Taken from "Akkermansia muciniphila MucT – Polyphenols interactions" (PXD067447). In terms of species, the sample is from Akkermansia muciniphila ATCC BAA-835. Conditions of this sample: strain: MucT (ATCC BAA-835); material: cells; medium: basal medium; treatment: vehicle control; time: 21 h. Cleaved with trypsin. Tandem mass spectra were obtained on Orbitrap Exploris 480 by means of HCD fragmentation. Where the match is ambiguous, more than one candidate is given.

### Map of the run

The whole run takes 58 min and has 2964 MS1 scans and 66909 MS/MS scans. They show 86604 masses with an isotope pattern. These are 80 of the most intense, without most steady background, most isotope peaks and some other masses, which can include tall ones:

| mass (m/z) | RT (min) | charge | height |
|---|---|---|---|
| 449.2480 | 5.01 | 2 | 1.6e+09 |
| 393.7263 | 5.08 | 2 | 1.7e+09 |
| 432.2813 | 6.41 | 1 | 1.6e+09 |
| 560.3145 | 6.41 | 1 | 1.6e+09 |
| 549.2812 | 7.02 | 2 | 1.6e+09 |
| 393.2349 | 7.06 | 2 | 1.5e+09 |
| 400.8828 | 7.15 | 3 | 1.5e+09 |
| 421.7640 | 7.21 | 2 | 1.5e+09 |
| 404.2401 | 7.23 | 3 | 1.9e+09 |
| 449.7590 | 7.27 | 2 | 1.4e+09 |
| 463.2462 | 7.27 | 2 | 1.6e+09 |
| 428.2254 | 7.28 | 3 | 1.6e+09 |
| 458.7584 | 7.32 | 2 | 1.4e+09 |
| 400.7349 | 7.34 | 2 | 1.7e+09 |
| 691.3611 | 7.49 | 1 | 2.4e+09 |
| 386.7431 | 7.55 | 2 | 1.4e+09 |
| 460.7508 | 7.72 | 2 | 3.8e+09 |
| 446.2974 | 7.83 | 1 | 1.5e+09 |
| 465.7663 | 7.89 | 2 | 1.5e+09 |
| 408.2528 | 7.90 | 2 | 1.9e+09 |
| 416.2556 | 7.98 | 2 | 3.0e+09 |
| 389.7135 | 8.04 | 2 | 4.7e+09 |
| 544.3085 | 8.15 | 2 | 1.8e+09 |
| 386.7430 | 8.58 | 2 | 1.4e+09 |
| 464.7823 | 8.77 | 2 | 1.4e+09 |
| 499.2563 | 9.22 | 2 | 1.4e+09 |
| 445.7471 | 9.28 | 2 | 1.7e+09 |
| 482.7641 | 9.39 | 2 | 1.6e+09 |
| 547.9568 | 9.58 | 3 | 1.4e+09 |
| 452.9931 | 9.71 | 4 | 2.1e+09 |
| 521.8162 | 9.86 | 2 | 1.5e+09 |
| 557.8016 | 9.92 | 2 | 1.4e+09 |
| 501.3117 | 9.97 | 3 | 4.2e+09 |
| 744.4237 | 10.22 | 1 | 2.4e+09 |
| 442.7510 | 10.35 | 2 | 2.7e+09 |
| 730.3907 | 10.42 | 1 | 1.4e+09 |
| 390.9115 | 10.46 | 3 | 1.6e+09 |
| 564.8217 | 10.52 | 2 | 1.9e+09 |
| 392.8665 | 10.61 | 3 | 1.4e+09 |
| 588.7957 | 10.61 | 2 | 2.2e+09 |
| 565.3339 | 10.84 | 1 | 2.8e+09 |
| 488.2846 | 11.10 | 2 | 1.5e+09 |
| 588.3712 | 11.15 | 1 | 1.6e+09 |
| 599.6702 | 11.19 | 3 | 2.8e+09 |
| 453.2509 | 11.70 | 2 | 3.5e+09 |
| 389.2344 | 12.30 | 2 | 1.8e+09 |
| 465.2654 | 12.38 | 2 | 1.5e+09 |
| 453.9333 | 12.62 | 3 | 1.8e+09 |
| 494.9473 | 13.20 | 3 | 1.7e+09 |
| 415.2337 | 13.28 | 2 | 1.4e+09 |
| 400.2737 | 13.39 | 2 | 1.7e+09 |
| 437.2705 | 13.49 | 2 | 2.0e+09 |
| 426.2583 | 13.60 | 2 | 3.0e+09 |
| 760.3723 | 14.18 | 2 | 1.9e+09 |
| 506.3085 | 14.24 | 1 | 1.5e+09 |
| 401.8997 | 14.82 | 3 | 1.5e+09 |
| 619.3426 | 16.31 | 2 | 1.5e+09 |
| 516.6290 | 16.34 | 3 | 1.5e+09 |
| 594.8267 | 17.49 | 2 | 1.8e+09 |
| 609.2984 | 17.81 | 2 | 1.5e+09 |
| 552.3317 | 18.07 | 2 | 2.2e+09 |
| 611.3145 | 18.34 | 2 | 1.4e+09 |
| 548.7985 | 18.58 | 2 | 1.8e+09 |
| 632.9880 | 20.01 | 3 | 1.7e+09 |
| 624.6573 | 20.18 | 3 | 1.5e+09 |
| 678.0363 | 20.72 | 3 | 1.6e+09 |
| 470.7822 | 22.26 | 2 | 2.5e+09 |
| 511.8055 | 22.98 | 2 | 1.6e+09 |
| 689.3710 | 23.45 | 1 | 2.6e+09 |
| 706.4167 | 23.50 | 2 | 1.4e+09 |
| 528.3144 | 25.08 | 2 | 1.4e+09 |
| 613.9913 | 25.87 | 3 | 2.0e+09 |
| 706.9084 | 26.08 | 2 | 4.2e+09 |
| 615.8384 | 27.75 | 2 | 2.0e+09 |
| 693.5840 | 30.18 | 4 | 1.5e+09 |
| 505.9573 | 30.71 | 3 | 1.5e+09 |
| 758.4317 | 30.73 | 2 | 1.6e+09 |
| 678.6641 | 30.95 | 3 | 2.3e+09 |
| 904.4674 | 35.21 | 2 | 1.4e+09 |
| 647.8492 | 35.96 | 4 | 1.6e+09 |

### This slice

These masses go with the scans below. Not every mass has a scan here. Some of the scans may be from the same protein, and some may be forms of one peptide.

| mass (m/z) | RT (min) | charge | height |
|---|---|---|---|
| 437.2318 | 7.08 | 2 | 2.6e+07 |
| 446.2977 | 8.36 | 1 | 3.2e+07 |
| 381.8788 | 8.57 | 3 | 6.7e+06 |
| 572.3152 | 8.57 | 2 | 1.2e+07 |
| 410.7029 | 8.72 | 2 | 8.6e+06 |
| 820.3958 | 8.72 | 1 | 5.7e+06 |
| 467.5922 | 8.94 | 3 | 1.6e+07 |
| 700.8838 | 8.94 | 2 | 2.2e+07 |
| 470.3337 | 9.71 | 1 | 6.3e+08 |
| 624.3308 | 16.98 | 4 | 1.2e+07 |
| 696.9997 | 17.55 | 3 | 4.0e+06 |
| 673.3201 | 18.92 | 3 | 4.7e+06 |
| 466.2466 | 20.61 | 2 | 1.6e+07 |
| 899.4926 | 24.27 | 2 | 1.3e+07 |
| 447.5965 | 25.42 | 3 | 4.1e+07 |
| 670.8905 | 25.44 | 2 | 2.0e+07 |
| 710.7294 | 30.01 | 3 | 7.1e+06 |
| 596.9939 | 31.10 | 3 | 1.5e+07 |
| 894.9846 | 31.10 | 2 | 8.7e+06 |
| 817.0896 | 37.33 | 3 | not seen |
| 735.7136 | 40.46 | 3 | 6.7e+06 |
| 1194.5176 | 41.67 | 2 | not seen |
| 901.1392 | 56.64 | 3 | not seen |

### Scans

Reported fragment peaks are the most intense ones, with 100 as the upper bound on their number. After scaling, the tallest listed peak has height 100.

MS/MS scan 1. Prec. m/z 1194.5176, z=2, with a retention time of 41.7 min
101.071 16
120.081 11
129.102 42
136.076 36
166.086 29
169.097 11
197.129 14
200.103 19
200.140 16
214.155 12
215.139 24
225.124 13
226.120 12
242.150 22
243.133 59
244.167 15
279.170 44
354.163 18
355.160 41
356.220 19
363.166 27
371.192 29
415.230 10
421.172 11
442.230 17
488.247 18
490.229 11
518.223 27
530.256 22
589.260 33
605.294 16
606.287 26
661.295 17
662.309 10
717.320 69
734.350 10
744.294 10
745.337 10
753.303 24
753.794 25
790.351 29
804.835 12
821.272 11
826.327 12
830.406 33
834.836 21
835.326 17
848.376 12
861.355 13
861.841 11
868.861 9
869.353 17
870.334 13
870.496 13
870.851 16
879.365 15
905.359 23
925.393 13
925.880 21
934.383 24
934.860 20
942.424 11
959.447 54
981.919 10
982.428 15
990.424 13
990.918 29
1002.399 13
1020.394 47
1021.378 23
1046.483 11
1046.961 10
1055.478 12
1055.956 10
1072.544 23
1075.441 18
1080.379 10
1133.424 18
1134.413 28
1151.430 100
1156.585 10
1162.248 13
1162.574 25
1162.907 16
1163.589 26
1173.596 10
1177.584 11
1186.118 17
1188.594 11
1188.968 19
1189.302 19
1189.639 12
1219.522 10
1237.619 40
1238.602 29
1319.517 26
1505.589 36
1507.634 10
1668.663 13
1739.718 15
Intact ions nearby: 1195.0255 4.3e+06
Peak labels: 166.086 y1 +F, 279.170 y2 +L, 1237.619 y11, 200.140 b2 +AK, 415.230 b4 +NT, 530.256 b5 +D, 661.295 b6 +M, 790.351 b7 +E, 905.359 b8 +D, 1020.394 b9 +D, 1151.430 b10 +M, 1319.517 b12 +PA, 1505.589 b14 +GE, 753.303 b14 2+, 1668.663 b15 +Y, 834.836 b15 2+, 1739.718 b16 +A, 870.334 b16 2+, 934.383 b17 2+ +Q, 990.918 b18 2+ +L, 1002.399 b9-H2O, 1133.424 b10-H2O, 1134.413 b10-NH3, 744.294 b14-H2O 2+, 826.327 b15-NH3 2+, 861.355 b16-H2O 2+, 861.841 b16-NH3 2+, 925.880 b17-NH3 2+, 981.919 b18-H2O 2+, 226.120 PAG internal, 355.160 PAGE internal, 356.220 LEL internal, 363.166 YAQ internal, 371.192 QLE internal, 421.172 AGEY internal, 442.230 AQLE internal, 518.223 PAGEY internal, 589.260 PAGEYA internal, 101.071 Q immonium, 120.081 F immonium, 136.076 Y immonium, 982.428 b18-H2O 2+ iso1
Likeliest peptide: AKNTDMEDDMPAGEYAQLELF
Estimated confidence: 99%
Protein: DNA mismatch repair protein MutS (mutS, B2UMX9)

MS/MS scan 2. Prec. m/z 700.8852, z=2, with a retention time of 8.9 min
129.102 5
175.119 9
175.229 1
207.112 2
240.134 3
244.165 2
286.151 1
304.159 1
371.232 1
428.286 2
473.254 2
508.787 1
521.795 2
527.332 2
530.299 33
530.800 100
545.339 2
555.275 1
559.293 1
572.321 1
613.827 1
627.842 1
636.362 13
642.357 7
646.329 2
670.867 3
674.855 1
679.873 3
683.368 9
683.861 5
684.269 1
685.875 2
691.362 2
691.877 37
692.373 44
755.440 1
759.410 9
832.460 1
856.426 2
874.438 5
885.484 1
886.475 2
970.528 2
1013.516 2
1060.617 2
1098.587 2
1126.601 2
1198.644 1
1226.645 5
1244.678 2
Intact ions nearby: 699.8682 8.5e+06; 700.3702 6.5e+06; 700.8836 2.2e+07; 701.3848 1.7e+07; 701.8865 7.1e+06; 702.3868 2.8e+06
Peak labels: 175.119 y1 +R, 559.293 y4 +QQQ, 646.329 y5 +S, 759.410 y6 +L, 874.438 y7 +D, 572.321 y9 2+ +IR, 636.362 y10 2+ +K, 371.232 b3 +EKI, 527.332 b4 +R, 642.357 b5 +D, 755.440 b6 +L, 970.528 b8 +SQ, 1098.587 b9 +Q, 1226.645 b10 +Q, 613.827 b10 2+, 286.151 y2-NH3, 856.426 y7-H2O, 1013.516 y8-NH3, 1126.601 y9-NH3, 627.842 y10-NH3 2+, 240.134 b2-H2O, 691.877 precursor-H2O 2+, 692.373 precursor-NH3 2+
Likeliest peptide: EKIRDLSQQQR
Estimated confidence: 99%
Protein: Uncharacterized protein (Amuc_1149, B2UR90)

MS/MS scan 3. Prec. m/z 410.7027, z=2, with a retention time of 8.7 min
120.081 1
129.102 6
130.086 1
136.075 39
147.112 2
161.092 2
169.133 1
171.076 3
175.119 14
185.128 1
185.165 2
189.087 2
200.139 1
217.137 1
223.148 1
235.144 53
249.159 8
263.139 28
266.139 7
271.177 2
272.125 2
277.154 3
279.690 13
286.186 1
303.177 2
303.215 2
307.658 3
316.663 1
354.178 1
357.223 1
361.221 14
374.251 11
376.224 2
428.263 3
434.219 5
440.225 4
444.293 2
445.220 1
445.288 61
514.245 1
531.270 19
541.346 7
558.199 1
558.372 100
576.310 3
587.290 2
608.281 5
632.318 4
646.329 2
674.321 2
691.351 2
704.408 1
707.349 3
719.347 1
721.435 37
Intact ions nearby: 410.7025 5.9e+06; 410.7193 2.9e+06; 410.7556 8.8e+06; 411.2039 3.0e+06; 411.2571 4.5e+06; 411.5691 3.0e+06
Peak labels: 175.119 y1 +R, 303.177 y3 +GA, 434.219 y4 +M, 531.270 y5 +P, 266.139 y5 2+, 632.318 y6 +T, 316.663 y6 2+, 719.347 y7 +S, 189.087 b2 +TS, 514.245 y5-NH3, 307.658 y6-H2O 2+, 171.076 b2-H2O, 272.125 b3-H2O, 161.092 a2
Likeliest peptide: TSTPMGAR
Estimated confidence: 90%
Protein: DNA mismatch repair protein MutS (mutS, B2UMX9)
Looks chimeric with: VYIAAKR/2 at m/z 410.76, with 263.139 b2, 303.215 y2, 374.251 y3, 376.224 b3, 445.288 y4, 558.372 y5, 721.435 y6

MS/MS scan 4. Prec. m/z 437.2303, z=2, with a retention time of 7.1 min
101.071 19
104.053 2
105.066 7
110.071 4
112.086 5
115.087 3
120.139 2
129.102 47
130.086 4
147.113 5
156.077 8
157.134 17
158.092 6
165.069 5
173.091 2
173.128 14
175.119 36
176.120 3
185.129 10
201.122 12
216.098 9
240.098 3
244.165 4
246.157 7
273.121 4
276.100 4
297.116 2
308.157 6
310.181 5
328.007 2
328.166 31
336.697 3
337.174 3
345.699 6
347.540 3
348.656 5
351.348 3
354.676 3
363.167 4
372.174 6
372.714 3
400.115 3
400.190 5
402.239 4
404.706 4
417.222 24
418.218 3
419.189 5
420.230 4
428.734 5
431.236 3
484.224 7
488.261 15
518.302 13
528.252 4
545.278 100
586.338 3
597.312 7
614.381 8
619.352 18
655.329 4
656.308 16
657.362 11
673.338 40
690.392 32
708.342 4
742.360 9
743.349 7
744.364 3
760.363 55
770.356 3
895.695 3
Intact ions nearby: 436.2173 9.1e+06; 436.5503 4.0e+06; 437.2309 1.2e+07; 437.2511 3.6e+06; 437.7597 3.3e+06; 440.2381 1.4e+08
Peak labels: 175.119 y1 +R, 246.157 y2 +A, 417.222 y4 +GN, 488.261 y5 +A, 545.278 y6 +G, 673.338 y7 +Q, 337.174 y7 2+, 760.363 y8 +S, 201.122 b2 +IS, 158.092 y1-NH3, 400.190 y4-NH3, 528.252 y6-NH3, 656.308 y7-NH3, 742.360 y8-H2O, 743.349 y8-NH3, 372.174 y8-NH3 2+, 173.128 a2, 216.098 SQ internal, 273.121 SQG internal, 101.071 Q immonium, 112.086 R-NH3 immonium
Likeliest peptide: ISQGAGNAR
Estimated confidence: 99%
Protein: DNA mismatch repair protein MutS (mutS, B2UMX9)

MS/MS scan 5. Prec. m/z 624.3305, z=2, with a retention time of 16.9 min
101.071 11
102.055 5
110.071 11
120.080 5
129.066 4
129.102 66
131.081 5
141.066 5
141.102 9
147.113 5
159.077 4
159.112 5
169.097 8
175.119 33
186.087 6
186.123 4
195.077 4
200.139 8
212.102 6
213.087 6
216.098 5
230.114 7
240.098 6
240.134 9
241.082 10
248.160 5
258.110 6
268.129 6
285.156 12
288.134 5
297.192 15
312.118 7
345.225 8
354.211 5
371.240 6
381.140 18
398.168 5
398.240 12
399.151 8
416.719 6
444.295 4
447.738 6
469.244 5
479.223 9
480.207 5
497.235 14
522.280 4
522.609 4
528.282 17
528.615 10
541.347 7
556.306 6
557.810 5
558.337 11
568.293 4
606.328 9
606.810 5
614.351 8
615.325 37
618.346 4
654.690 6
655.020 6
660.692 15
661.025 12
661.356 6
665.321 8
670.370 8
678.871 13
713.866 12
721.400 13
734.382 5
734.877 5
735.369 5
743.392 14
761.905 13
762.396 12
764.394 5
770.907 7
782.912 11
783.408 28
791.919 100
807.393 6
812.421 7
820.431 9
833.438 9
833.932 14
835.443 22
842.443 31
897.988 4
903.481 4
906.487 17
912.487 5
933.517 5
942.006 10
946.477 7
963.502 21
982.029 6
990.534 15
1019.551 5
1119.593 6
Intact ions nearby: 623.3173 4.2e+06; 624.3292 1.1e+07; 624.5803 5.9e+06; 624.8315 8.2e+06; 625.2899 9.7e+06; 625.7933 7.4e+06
Peak labels: 175.119 y1 +R, 345.225 y3 +AV, 444.295 y4 +V, 558.337 y5 +N, 721.400 y6 +Y, 835.443 y7 +N, 963.502 y8 +Q, 1119.593 y10 +GV, 186.087 b2 +QG, 285.156 b3 +V, 946.477 y8-NH3, 268.129 b3-NH3, 101.071 a1, 615.325 precursor-H2O 2+
Likeliest peptide: QGVQNYNVAVR
Estimated confidence: 99%
Protein: DNA mismatch repair protein MutS (mutS, B2UMX9)

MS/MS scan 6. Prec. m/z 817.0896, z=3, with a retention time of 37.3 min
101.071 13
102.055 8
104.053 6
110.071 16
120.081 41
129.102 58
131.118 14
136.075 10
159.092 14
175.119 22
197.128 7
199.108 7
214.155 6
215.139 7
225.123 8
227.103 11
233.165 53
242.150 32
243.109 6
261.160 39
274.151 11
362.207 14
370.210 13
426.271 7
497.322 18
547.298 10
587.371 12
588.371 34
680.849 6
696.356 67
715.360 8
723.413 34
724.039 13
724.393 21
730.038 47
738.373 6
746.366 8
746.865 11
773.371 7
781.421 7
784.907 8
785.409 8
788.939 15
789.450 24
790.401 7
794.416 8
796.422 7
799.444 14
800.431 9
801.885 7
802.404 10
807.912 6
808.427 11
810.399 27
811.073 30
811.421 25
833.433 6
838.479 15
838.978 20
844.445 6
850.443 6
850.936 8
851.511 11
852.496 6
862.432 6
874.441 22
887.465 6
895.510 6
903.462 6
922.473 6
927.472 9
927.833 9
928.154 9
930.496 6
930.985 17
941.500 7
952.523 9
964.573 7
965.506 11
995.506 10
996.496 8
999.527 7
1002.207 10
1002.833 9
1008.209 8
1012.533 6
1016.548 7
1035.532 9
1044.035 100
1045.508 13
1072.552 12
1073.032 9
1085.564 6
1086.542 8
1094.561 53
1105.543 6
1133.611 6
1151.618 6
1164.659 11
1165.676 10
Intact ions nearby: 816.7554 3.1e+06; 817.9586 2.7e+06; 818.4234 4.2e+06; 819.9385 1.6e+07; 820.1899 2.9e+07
Peak labels: 175.119 y1 +R, 547.298 y4 +ERS, 274.151 y4 2+, 903.462 y8, 1016.548 y9 +I, 680.849 y12 2+ +ENT, 746.366 y13 2+ +M, 810.399 y14 2+ +Q, 874.441 y15 2+ +K, 930.985 y16 2+ +L, 995.506 y17 2+ +E, 1044.035 y18 2+ +P, 696.356 y18 3+, 1094.561 y19 2+ +T, 730.038 y19 3+, 261.160 b2 +FI, 362.207 b3 +T, 999.527 y9-NH3, 801.885 y14-NH3 2+, 922.473 y16-NH3 2+, 233.165 a2, 811.073 precursor-NH3 3+, 242.150 LGA internal, 101.071 Q immonium, 102.055 E immonium, 104.053 M immonium, 120.081 F immonium, 746.865 y13 2+ iso1
Likeliest peptide: FITPELKQMENTILGADERSR as its M+1 isotope
Estimated confidence: 99%
Protein: DNA mismatch repair protein MutS (mutS, B2UMX9)

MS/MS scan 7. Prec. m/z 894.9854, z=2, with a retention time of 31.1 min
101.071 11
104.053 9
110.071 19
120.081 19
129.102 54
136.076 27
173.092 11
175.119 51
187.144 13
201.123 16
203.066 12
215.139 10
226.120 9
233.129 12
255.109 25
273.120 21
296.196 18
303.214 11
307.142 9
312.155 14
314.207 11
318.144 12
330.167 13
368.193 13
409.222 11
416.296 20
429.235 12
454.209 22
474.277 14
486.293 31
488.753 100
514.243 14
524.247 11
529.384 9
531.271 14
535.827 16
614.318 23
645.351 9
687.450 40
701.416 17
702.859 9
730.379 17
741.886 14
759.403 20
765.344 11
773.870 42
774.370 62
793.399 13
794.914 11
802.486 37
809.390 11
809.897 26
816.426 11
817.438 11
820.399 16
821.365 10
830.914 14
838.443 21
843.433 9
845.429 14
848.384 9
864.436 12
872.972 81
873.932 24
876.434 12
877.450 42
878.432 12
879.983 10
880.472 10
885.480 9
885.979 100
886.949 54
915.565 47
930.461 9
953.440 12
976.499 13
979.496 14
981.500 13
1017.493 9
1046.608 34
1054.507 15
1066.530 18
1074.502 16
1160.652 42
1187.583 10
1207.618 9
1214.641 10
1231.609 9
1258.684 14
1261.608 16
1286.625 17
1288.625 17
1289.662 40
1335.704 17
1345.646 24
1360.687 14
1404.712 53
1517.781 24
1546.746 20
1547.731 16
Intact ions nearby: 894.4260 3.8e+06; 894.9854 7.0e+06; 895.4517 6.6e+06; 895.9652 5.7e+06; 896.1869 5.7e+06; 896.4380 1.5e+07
Peak labels: 175.119 y1 +R, 531.271 y5, 820.399 y8 +TST, 976.499 y9 +R, 488.753 y9 2+, 838.443 y16 2+, 201.123 b2 +LS, 314.207 b3 +L, 514.243 y5-NH3, 1074.502 y10-NH3, 1187.583 y11-NH3, 1288.625 y12-NH3, 1345.646 y13-NH3, 296.196 b3-H2O, 885.979 precursor-H2O 2+, 312.155 TLD-H2O internal, 330.167 TLD internal, 104.053 M immonium
Likeliest peptide: LSLLGTLDRTSTPMGAR
Estimated confidence: 90%
Protein: DNA mismatch repair protein MutS (mutS, B2UMX9)

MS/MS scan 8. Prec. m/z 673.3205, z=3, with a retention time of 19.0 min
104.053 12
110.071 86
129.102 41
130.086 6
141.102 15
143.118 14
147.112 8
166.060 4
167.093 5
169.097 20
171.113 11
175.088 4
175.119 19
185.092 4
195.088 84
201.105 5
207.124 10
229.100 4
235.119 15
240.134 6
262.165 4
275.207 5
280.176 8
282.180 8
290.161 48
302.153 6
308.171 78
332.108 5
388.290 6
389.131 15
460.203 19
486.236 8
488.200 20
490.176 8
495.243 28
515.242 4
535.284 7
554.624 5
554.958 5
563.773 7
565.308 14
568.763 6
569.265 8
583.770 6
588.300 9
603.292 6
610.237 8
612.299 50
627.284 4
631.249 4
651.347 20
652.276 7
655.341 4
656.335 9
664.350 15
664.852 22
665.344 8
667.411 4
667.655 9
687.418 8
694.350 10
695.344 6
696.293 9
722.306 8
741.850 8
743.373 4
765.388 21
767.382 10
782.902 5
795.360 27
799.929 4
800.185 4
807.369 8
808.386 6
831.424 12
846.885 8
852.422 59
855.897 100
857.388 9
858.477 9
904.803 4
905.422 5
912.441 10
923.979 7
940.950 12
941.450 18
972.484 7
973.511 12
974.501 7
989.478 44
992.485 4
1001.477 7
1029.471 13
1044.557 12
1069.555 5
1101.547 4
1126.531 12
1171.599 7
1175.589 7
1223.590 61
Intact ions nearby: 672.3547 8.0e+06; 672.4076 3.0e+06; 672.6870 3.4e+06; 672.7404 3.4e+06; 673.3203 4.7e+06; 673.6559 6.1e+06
Peak labels: 175.119 y1 +R, 565.308 y5, 694.350 y6 +E, 765.388 y7 +A, 852.422 y8 +S, 989.478 y9 +H, 495.243 y9 2+, 1126.531 y10 +H, 563.773 y10 2+, 1223.590 y11 +P, 612.299 y11 2+, 741.850 y14 2+ +CGV, 807.369 y15 2+ +M, 855.897 y16 2+ +P, 912.441 y17 2+ +I, 940.950 y18 2+ +G, 195.088 b2 +HG, 308.171 b3 +I, 696.293 b7, 795.360 b8 +V, 1029.471 b10 +PH, 515.242 b10 2+, 583.770 b11 2+ +H, 627.284 b12 2+ +S, 486.236 y9-H2O 2+, 603.292 y11-H2O 2+, 846.885 y16-H2O 2+, 290.161 b3-H2O, 167.093 a2, 280.176 a3, 1001.477 a10, 143.118 GI-CO internal, 171.113 GI internal, 201.105 PM-CO internal, 207.124 PH-CO internal, 229.100 PM internal, 235.119 PH internal, 332.108 PMC internal, 389.131 PMCG internal, 488.200 PMCGV internal, 104.053 M immonium, 110.071 H immonium, 941.450 y18 2+ iso1
Likeliest peptide: HGIPMCGVPHHSAEGYIGR
Estimated confidence: 99%
Protein: DNA mismatch repair protein MutS (mutS, B2UMX9)

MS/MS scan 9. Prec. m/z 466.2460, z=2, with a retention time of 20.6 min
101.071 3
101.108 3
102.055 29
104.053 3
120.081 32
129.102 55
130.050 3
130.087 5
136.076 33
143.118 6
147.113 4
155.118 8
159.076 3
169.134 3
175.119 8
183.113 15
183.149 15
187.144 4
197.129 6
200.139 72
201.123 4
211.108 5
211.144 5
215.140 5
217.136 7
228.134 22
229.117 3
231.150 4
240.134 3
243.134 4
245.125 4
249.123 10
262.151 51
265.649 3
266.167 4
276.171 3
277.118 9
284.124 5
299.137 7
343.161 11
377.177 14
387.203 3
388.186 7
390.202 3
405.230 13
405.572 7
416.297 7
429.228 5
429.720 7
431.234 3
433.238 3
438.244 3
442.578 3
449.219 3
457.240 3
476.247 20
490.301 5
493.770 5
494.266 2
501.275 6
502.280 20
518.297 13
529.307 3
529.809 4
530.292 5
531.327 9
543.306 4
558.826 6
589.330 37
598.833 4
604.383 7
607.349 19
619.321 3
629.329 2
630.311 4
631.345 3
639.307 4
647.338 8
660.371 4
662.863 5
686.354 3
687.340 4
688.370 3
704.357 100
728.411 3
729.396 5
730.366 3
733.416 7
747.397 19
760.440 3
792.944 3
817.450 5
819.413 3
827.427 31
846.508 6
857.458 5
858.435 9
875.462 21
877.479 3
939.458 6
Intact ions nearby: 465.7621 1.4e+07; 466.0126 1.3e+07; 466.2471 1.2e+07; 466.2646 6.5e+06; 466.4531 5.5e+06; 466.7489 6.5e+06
Peak labels: 175.119 y1 +R, 262.151 y2 +S, 377.177 y3 +D, 476.247 y4 +V, 589.330 y5 +L, 704.357 y6 +D, 228.134 b2 +NL, 343.161 b3 +D, 245.125 y2-NH3, 211.108 b2-NH3, 200.139 a2, 457.240 precursor-H2O 2+
Likeliest peptide: NLDLVDSR
Estimated confidence: 99%
Protein: DNA mismatch repair protein MutS (mutS, B2UMX9)
Looks chimeric with: KFELEPIKQSEDRLK/4 at m/z 465.76, with 147.113 y1, 276.171 b2, 416.297 y3, 518.297 b4, 531.327 y4, 647.338 b5, 660.371 y5, 747.397 y6, 875.462 y7

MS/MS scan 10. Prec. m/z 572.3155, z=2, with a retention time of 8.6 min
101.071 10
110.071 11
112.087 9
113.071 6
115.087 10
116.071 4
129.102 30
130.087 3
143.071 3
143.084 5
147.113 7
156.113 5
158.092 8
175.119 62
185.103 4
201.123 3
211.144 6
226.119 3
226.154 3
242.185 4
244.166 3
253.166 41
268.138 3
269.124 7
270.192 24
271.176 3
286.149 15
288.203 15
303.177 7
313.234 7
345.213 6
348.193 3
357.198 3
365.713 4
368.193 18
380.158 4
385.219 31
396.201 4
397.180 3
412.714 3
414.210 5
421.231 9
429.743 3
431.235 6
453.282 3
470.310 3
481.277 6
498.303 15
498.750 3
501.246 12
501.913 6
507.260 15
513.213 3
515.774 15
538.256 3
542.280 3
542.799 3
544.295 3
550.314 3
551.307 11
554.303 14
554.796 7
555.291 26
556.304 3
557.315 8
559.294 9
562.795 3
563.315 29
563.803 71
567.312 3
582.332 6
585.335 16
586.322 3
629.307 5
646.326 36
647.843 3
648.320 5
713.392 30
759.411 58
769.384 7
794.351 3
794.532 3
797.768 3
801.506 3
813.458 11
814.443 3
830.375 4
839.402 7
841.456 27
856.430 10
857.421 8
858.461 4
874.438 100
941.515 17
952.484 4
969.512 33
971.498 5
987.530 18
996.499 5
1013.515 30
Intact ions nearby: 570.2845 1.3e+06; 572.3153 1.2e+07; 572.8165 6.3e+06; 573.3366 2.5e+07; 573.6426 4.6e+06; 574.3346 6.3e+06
Against scan 2, this peptide measures about 257.14 Da lighter. Shared peaks include scan 2's y1, y4, y5, y6 and y7. Shifted by that mass: that scan's b4 to 270.192 (b2 here), b5 to 385.219 (b3 here), b6 to 498.303 (b4 here), b8 to 713.392 (b6 here), b9 to 841.456 (b7 here).
Peak labels: 175.119 y1 +R, 303.177 y2 +Q, 431.235 y3 +Q, 559.294 y4 +Q, 646.326 y5 +S, 759.411 y6 +L, 874.438 y7 +D, 515.774 y8 2+ +R, 270.192 b2 +IR, 385.219 b3 +D, 498.303 b4 +L, 585.335 b5 +S, 713.392 b6 +Q, 357.198 b6 2+, 841.456 b7 +Q, 421.231 b7 2+, 969.512 b8 +Q, 158.092 y1-NH3, 286.149 y2-NH3, 414.210 y3-NH3, 856.430 y7-H2O, 1013.515 y8-NH3, 507.260 y8-NH3 2+, 253.166 b2-NH3, 368.193 b3-NH3, 481.277 b4-NH3, 348.193 b6-H2O 2+, 412.714 b7-NH3 2+, 952.484 b8-NH3, 470.310 a4, 813.458 a7, 941.515 a8, 563.315 precursor-H2O 2+, 563.803 precursor-NH3 2+, 201.123 LS internal, 101.071 Q immonium, 112.087 R-NH3 immonium
Likeliest peptide: IRDLSQQQR
Estimated confidence: 99%
Protein: Uncharacterized protein (Amuc_1149, B2UR90)

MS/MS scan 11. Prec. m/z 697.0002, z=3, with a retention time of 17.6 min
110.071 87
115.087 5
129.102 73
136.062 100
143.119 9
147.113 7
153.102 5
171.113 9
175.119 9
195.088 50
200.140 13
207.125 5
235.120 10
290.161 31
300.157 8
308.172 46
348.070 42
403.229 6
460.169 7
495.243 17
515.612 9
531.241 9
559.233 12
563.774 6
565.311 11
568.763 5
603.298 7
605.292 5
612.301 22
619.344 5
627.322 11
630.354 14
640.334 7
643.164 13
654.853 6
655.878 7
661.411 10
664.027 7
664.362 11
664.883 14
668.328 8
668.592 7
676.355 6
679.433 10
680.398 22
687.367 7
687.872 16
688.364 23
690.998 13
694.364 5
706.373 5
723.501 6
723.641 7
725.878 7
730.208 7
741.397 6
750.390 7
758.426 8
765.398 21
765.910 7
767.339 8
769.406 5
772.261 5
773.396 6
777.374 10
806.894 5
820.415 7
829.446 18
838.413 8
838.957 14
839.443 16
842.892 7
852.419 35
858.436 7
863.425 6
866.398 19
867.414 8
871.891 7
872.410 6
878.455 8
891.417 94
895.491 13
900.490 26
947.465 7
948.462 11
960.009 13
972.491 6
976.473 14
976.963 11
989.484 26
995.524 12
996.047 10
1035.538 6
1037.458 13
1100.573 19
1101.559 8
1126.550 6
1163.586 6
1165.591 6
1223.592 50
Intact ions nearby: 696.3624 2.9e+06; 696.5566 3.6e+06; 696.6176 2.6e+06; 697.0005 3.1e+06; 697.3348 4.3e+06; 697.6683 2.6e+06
Relative to scan 8, this peptide measures about 71.04 Da heavier. The peaks in common include scan 8's y7, y8, y9, y9 2+, y10, y10 2+, y11 and y11 2+. Moved by the same mass, divided by the ion's charge: scan 8's b7 to 767.339, b8 to 866.398, y14 2+ to 777.374, y15 2+ to 842.892, y16 2+ to 891.417.
Peak labels: 175.119 y1 +R, 565.311 y5, 694.364 y6 +E, 765.398 y7 +A, 852.419 y8 +S, 989.484 y9 +H, 495.243 y9 2+, 1126.550 y10 +H, 563.774 y10 2+, 1223.592 y11 +P, 612.301 y11 2+, 777.374 y14 2+ +C(pam)GV, 842.892 y15 2+ +M, 891.417 y16 2+ +P, 976.473 y18 2+ +GI, 195.088 b2 +HG, 308.172 b3 +I, 767.339 b7, 866.398 b8 +V, 676.355 y6-H2O, 603.298 y11-H2O 2+, 290.161 b3-H2O, 838.413 a8, 690.998 precursor-H2O 3+, 143.119 GI-CO internal, 171.113 GI internal, 207.125 PH-CO internal, 235.120 PH internal, 460.169 PMC(pam)G internal, 110.071 H immonium
Likeliest peptide: HGIPMC(pam)GVPHHSAEGYIGR
Estimated confidence: 70%
Lower-ranked matches: something else (30%)
Protein: DNA mismatch repair protein MutS (mutS, B2UMX9), if the peptide is right

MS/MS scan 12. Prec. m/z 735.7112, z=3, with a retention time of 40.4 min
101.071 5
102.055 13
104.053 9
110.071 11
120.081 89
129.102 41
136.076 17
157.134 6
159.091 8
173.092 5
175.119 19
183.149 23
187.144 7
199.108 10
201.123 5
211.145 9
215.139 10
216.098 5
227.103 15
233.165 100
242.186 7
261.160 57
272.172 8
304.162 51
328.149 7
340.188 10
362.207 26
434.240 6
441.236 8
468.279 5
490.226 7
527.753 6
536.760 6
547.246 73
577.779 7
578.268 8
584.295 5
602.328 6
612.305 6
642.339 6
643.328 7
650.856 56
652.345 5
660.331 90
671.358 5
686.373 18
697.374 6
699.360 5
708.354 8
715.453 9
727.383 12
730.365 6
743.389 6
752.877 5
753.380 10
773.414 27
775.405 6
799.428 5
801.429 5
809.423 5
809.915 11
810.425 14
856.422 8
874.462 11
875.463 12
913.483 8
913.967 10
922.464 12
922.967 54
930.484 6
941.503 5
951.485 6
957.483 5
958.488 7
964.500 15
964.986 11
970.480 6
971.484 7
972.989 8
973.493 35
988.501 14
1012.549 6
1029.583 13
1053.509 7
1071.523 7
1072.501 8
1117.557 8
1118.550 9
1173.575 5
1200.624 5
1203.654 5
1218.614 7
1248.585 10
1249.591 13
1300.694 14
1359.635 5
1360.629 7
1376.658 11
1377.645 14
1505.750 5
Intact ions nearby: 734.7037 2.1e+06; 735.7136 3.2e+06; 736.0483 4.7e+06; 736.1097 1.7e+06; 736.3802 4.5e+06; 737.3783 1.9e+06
Peak labels: 175.119 y1 +R, 304.162 y2 +E, 490.226 y4 +AD, 547.246 y5 +G, 660.331 y6 +L, 773.414 y7 +I, 874.462 y8 +T, 988.501 y9 +N, 1117.557 y10 +E, 1248.585 y11 +M, 1376.658 y12 +Q, 752.877 y13 2+ +K, 809.423 y14 2+ +L, 922.464 y16 2+ +PE, 972.989 y17 2+ +T, 261.160 b2 +FI, 362.207 b3 +T, 951.485 b17 2+, 971.484 y9-NH3, 708.354 b12-NH3 2+, 233.165 a2, 187.144 IT-CO internal, 199.108 TP internal, 215.139 IT internal, 216.098 NT internal, 227.103 PE internal, 242.186 LK internal, 328.149 TPE internal, 340.188 PEL internal, 441.236 ITPE internal, 468.279 PELK internal, 727.383 PELKQM internal, 101.071 Q immonium, 102.055 E immonium, 104.053 M immonium, 120.081 F immonium, 875.463 y8 iso1, 1249.591 y11 iso1
Likeliest peptide: FITPELKQMENTILGADER
Estimated confidence: 99%
Protein: DNA mismatch repair protein MutS (mutS, B2UMX9)

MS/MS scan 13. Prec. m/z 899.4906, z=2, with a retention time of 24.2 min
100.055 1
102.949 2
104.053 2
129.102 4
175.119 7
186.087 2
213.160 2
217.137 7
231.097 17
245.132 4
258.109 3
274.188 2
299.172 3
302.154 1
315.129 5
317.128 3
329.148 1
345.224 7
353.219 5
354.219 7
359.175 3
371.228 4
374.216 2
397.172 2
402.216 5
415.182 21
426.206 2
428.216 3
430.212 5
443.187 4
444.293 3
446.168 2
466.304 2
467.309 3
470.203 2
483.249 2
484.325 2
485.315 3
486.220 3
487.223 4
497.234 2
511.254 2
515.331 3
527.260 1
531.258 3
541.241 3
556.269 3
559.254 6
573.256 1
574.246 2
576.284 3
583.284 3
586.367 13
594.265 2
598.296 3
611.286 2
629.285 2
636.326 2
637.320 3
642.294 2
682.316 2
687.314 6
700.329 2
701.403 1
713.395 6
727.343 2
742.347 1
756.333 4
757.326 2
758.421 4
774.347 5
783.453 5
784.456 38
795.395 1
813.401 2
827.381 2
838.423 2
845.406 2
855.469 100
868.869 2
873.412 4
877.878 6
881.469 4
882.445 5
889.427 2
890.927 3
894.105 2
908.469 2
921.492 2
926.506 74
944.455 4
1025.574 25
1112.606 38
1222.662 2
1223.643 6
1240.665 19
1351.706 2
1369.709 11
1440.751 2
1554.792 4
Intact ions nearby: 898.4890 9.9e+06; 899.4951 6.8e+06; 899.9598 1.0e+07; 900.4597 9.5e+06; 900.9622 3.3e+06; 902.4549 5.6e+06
Peak labels: -
Likeliest peptide: not identified

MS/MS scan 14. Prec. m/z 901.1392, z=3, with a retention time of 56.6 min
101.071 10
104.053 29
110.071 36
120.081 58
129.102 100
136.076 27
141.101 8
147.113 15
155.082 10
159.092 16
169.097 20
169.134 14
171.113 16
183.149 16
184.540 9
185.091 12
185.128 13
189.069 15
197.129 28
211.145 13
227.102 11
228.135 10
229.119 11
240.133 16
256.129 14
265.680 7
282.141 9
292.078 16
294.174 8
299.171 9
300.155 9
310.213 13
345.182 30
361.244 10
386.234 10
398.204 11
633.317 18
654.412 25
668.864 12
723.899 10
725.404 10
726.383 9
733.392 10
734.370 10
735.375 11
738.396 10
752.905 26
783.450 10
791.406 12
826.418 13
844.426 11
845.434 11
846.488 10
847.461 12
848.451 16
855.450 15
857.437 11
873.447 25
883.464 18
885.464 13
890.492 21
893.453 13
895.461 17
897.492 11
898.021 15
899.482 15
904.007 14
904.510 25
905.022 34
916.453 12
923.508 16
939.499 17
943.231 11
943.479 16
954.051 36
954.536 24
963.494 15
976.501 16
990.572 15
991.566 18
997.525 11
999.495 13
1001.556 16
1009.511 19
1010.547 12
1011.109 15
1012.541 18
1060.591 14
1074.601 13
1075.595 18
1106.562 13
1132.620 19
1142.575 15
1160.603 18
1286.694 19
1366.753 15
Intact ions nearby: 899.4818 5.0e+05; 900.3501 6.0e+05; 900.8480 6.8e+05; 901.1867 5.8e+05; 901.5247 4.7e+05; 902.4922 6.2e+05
Peak labels: 147.113 y1 +K, 361.244 y3 +TI, 654.412 y6 +PPV, 783.450 y7 +E, 846.488 y15 2+, 904.007 y16 2+ +D, 1074.601 y19 2+ +ELV, 189.069 b2 +MG, 292.078 b3 +C, 129.102 y1-H2O, 844.426 b15-NH3 2+, 893.453 b16-H2O 2+, 895.461 precursor-NH3 3+, 101.071 Q immonium, 104.053 M immonium, 120.081 F immonium, 904.510 y16 2+ iso1
Likeliest peptide: MGCFDELVDLLQRALVDEPPVTIK
Estimated confidence: 85%
Lower-ranked matches: something else (15%)
Protein: DNA mismatch repair protein MutS (mutS, B2UMX9)

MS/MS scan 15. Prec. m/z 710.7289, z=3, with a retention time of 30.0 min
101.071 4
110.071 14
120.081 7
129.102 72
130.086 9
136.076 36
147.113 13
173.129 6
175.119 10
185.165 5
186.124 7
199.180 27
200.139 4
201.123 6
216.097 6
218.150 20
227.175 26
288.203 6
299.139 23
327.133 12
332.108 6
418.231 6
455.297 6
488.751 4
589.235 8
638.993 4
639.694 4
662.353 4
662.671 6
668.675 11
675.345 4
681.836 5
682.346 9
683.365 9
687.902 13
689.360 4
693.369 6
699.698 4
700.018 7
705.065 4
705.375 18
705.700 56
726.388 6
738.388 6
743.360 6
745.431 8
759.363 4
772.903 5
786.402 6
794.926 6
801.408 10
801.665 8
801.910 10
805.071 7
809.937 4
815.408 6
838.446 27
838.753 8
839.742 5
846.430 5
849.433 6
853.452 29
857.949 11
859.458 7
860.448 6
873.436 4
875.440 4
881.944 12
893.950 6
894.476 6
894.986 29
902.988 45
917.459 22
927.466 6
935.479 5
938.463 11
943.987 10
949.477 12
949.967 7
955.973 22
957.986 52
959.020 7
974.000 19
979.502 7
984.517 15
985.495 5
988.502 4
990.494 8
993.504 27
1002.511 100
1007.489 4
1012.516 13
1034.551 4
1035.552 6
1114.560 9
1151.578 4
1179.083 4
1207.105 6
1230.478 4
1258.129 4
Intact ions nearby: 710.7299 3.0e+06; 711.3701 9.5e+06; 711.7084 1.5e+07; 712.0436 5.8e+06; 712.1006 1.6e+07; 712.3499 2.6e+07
Relative to scan 7, this peptide measures about 341.21 Da heavier. Recurring here: scan 7's y1, y9 2+ and y16 2+.
Peak labels: 175.119 y1 +R, 488.751 y9 2+, 681.836 y13 2+, 738.388 y14 2+ +L, 794.926 y15 2+ +L, 838.446 y16 2+ +S, 894.986 y17 2+ +L, 959.020 y18 2+ +K, 639.694 y18 3+, 455.297 b5, 786.402 y15-NH3 2+, 186.124 a3, 705.065 precursor-NH3 3+
Likeliest peptide: GGVKLSLLGTLDRTSTPMGAR
Estimated confidence: 90%
Protein: DNA mismatch repair protein MutS (mutS, B2UMX9)

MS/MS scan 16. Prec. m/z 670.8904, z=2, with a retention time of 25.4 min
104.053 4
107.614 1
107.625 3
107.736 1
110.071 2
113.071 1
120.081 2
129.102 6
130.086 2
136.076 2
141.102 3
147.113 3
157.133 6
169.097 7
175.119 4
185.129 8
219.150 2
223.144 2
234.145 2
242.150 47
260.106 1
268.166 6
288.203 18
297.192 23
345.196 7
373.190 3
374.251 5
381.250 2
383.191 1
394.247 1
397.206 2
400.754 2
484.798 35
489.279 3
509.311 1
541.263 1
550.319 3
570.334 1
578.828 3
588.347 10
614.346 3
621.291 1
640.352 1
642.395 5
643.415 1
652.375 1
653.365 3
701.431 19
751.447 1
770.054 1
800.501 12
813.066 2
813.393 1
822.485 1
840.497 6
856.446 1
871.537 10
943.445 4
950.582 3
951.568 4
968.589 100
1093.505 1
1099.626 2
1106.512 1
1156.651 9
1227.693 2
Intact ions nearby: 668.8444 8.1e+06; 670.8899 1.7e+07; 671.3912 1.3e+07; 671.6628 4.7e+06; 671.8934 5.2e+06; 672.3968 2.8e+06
Peak labels: 147.113 y1 +K, 374.251 y3 +RA, 489.279 y4 +D, 588.347 y5 +V, 701.431 y6 +I, 800.501 y7 +V, 400.754 y7 2+, 871.537 y8 +A, 968.589 y9 +P, 484.798 y9 2+, 1099.626 y10 +M, 550.319 y10 2+, 1156.651 y11 +G, 578.828 y11 2+, 1227.693 y12 +A, 614.346 y12 2+, 185.129 b2 +LA, 242.150 b3 +G, 373.190 b4 +M, 640.352 b7 +PAV, 129.102 y1-H2O, 130.086 y1-NH3, 570.334 y5-H2O, 950.582 y9-H2O, 951.568 y9-NH3, 157.133 a2, 345.196 a4, 141.102 PA-CO internal, 169.097 PA internal, 260.106 AGM internal, 268.166 PAV internal, 381.250 PAVI internal, 104.053 M immonium
Likeliest peptide: LAGMPAVIVDRAK
Estimated confidence: 99%
Protein: DNA mismatch repair protein MutS (mutS, B2UMX9)

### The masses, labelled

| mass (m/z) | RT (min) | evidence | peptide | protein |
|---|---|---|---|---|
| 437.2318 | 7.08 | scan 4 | ISQGAGNAR | mutS |
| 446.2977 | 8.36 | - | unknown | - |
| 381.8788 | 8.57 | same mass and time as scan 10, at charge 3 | IRDLSQQQR | Uncharacterized protein (B2UR90) |
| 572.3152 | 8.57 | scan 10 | IRDLSQQQR | Uncharacterized protein (B2UR90) |
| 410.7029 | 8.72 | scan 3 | TSTPMGAR | mutS |
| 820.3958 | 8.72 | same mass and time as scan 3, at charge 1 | TSTPMGAR | mutS |
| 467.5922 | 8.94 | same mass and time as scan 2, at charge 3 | EKIRDLSQQQR | Uncharacterized protein (B2UR90) |
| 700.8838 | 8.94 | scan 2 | EKIRDLSQQQR | Uncharacterized protein (B2UR90) |
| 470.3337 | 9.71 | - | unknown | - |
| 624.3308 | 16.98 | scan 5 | QGVQNYNVAVR | mutS |
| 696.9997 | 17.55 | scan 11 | HGIPMC(pam)GVPHHSAEGYIGR (uncertain) | mutS, if the peptide is right |
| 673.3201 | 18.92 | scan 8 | HGIPMCGVPHHSAEGYIGR | mutS |
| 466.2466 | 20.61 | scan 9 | NLDLVDSR | mutS |
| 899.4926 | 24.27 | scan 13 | unknown | - |
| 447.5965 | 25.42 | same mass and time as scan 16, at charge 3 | LAGMPAVIVDRAK | mutS |
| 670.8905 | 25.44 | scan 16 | LAGMPAVIVDRAK | mutS |
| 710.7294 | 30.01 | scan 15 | GGVKLSLLGTLDRTSTPMGAR | mutS |
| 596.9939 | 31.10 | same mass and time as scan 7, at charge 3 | LSLLGTLDRTSTPMGAR | mutS |
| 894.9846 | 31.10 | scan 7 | LSLLGTLDRTSTPMGAR | mutS |
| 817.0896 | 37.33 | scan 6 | FITPELKQMENTILGADERSR as its M+1 isotope | mutS |
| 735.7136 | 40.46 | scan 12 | FITPELKQMENTILGADER | mutS |
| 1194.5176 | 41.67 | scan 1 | AKNTDMEDDMPAGEYAQLELF | mutS |
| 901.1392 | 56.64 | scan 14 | MGCFDELVDLLQRALVDEPPVTIK | mutS |

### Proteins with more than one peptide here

- Scans 1, 3, 4, 5, 6, 7, 8, 9, 12, 14, 15 and 16: 12 peptides of DNA mismatch repair protein MutS (mutS, B2UMX9). These scans cover residues 48-66, 257-285, 338-346, 382-405, 486-506, 727-737, 765-777 and 803-823 of its 823 residues. Scan 11 may belong here too.
- Scans 2 and 10: 2 peptides of Uncharacterized protein (Amuc_1149, B2UR90). These scans cover residues 28-38 of its 192 residues.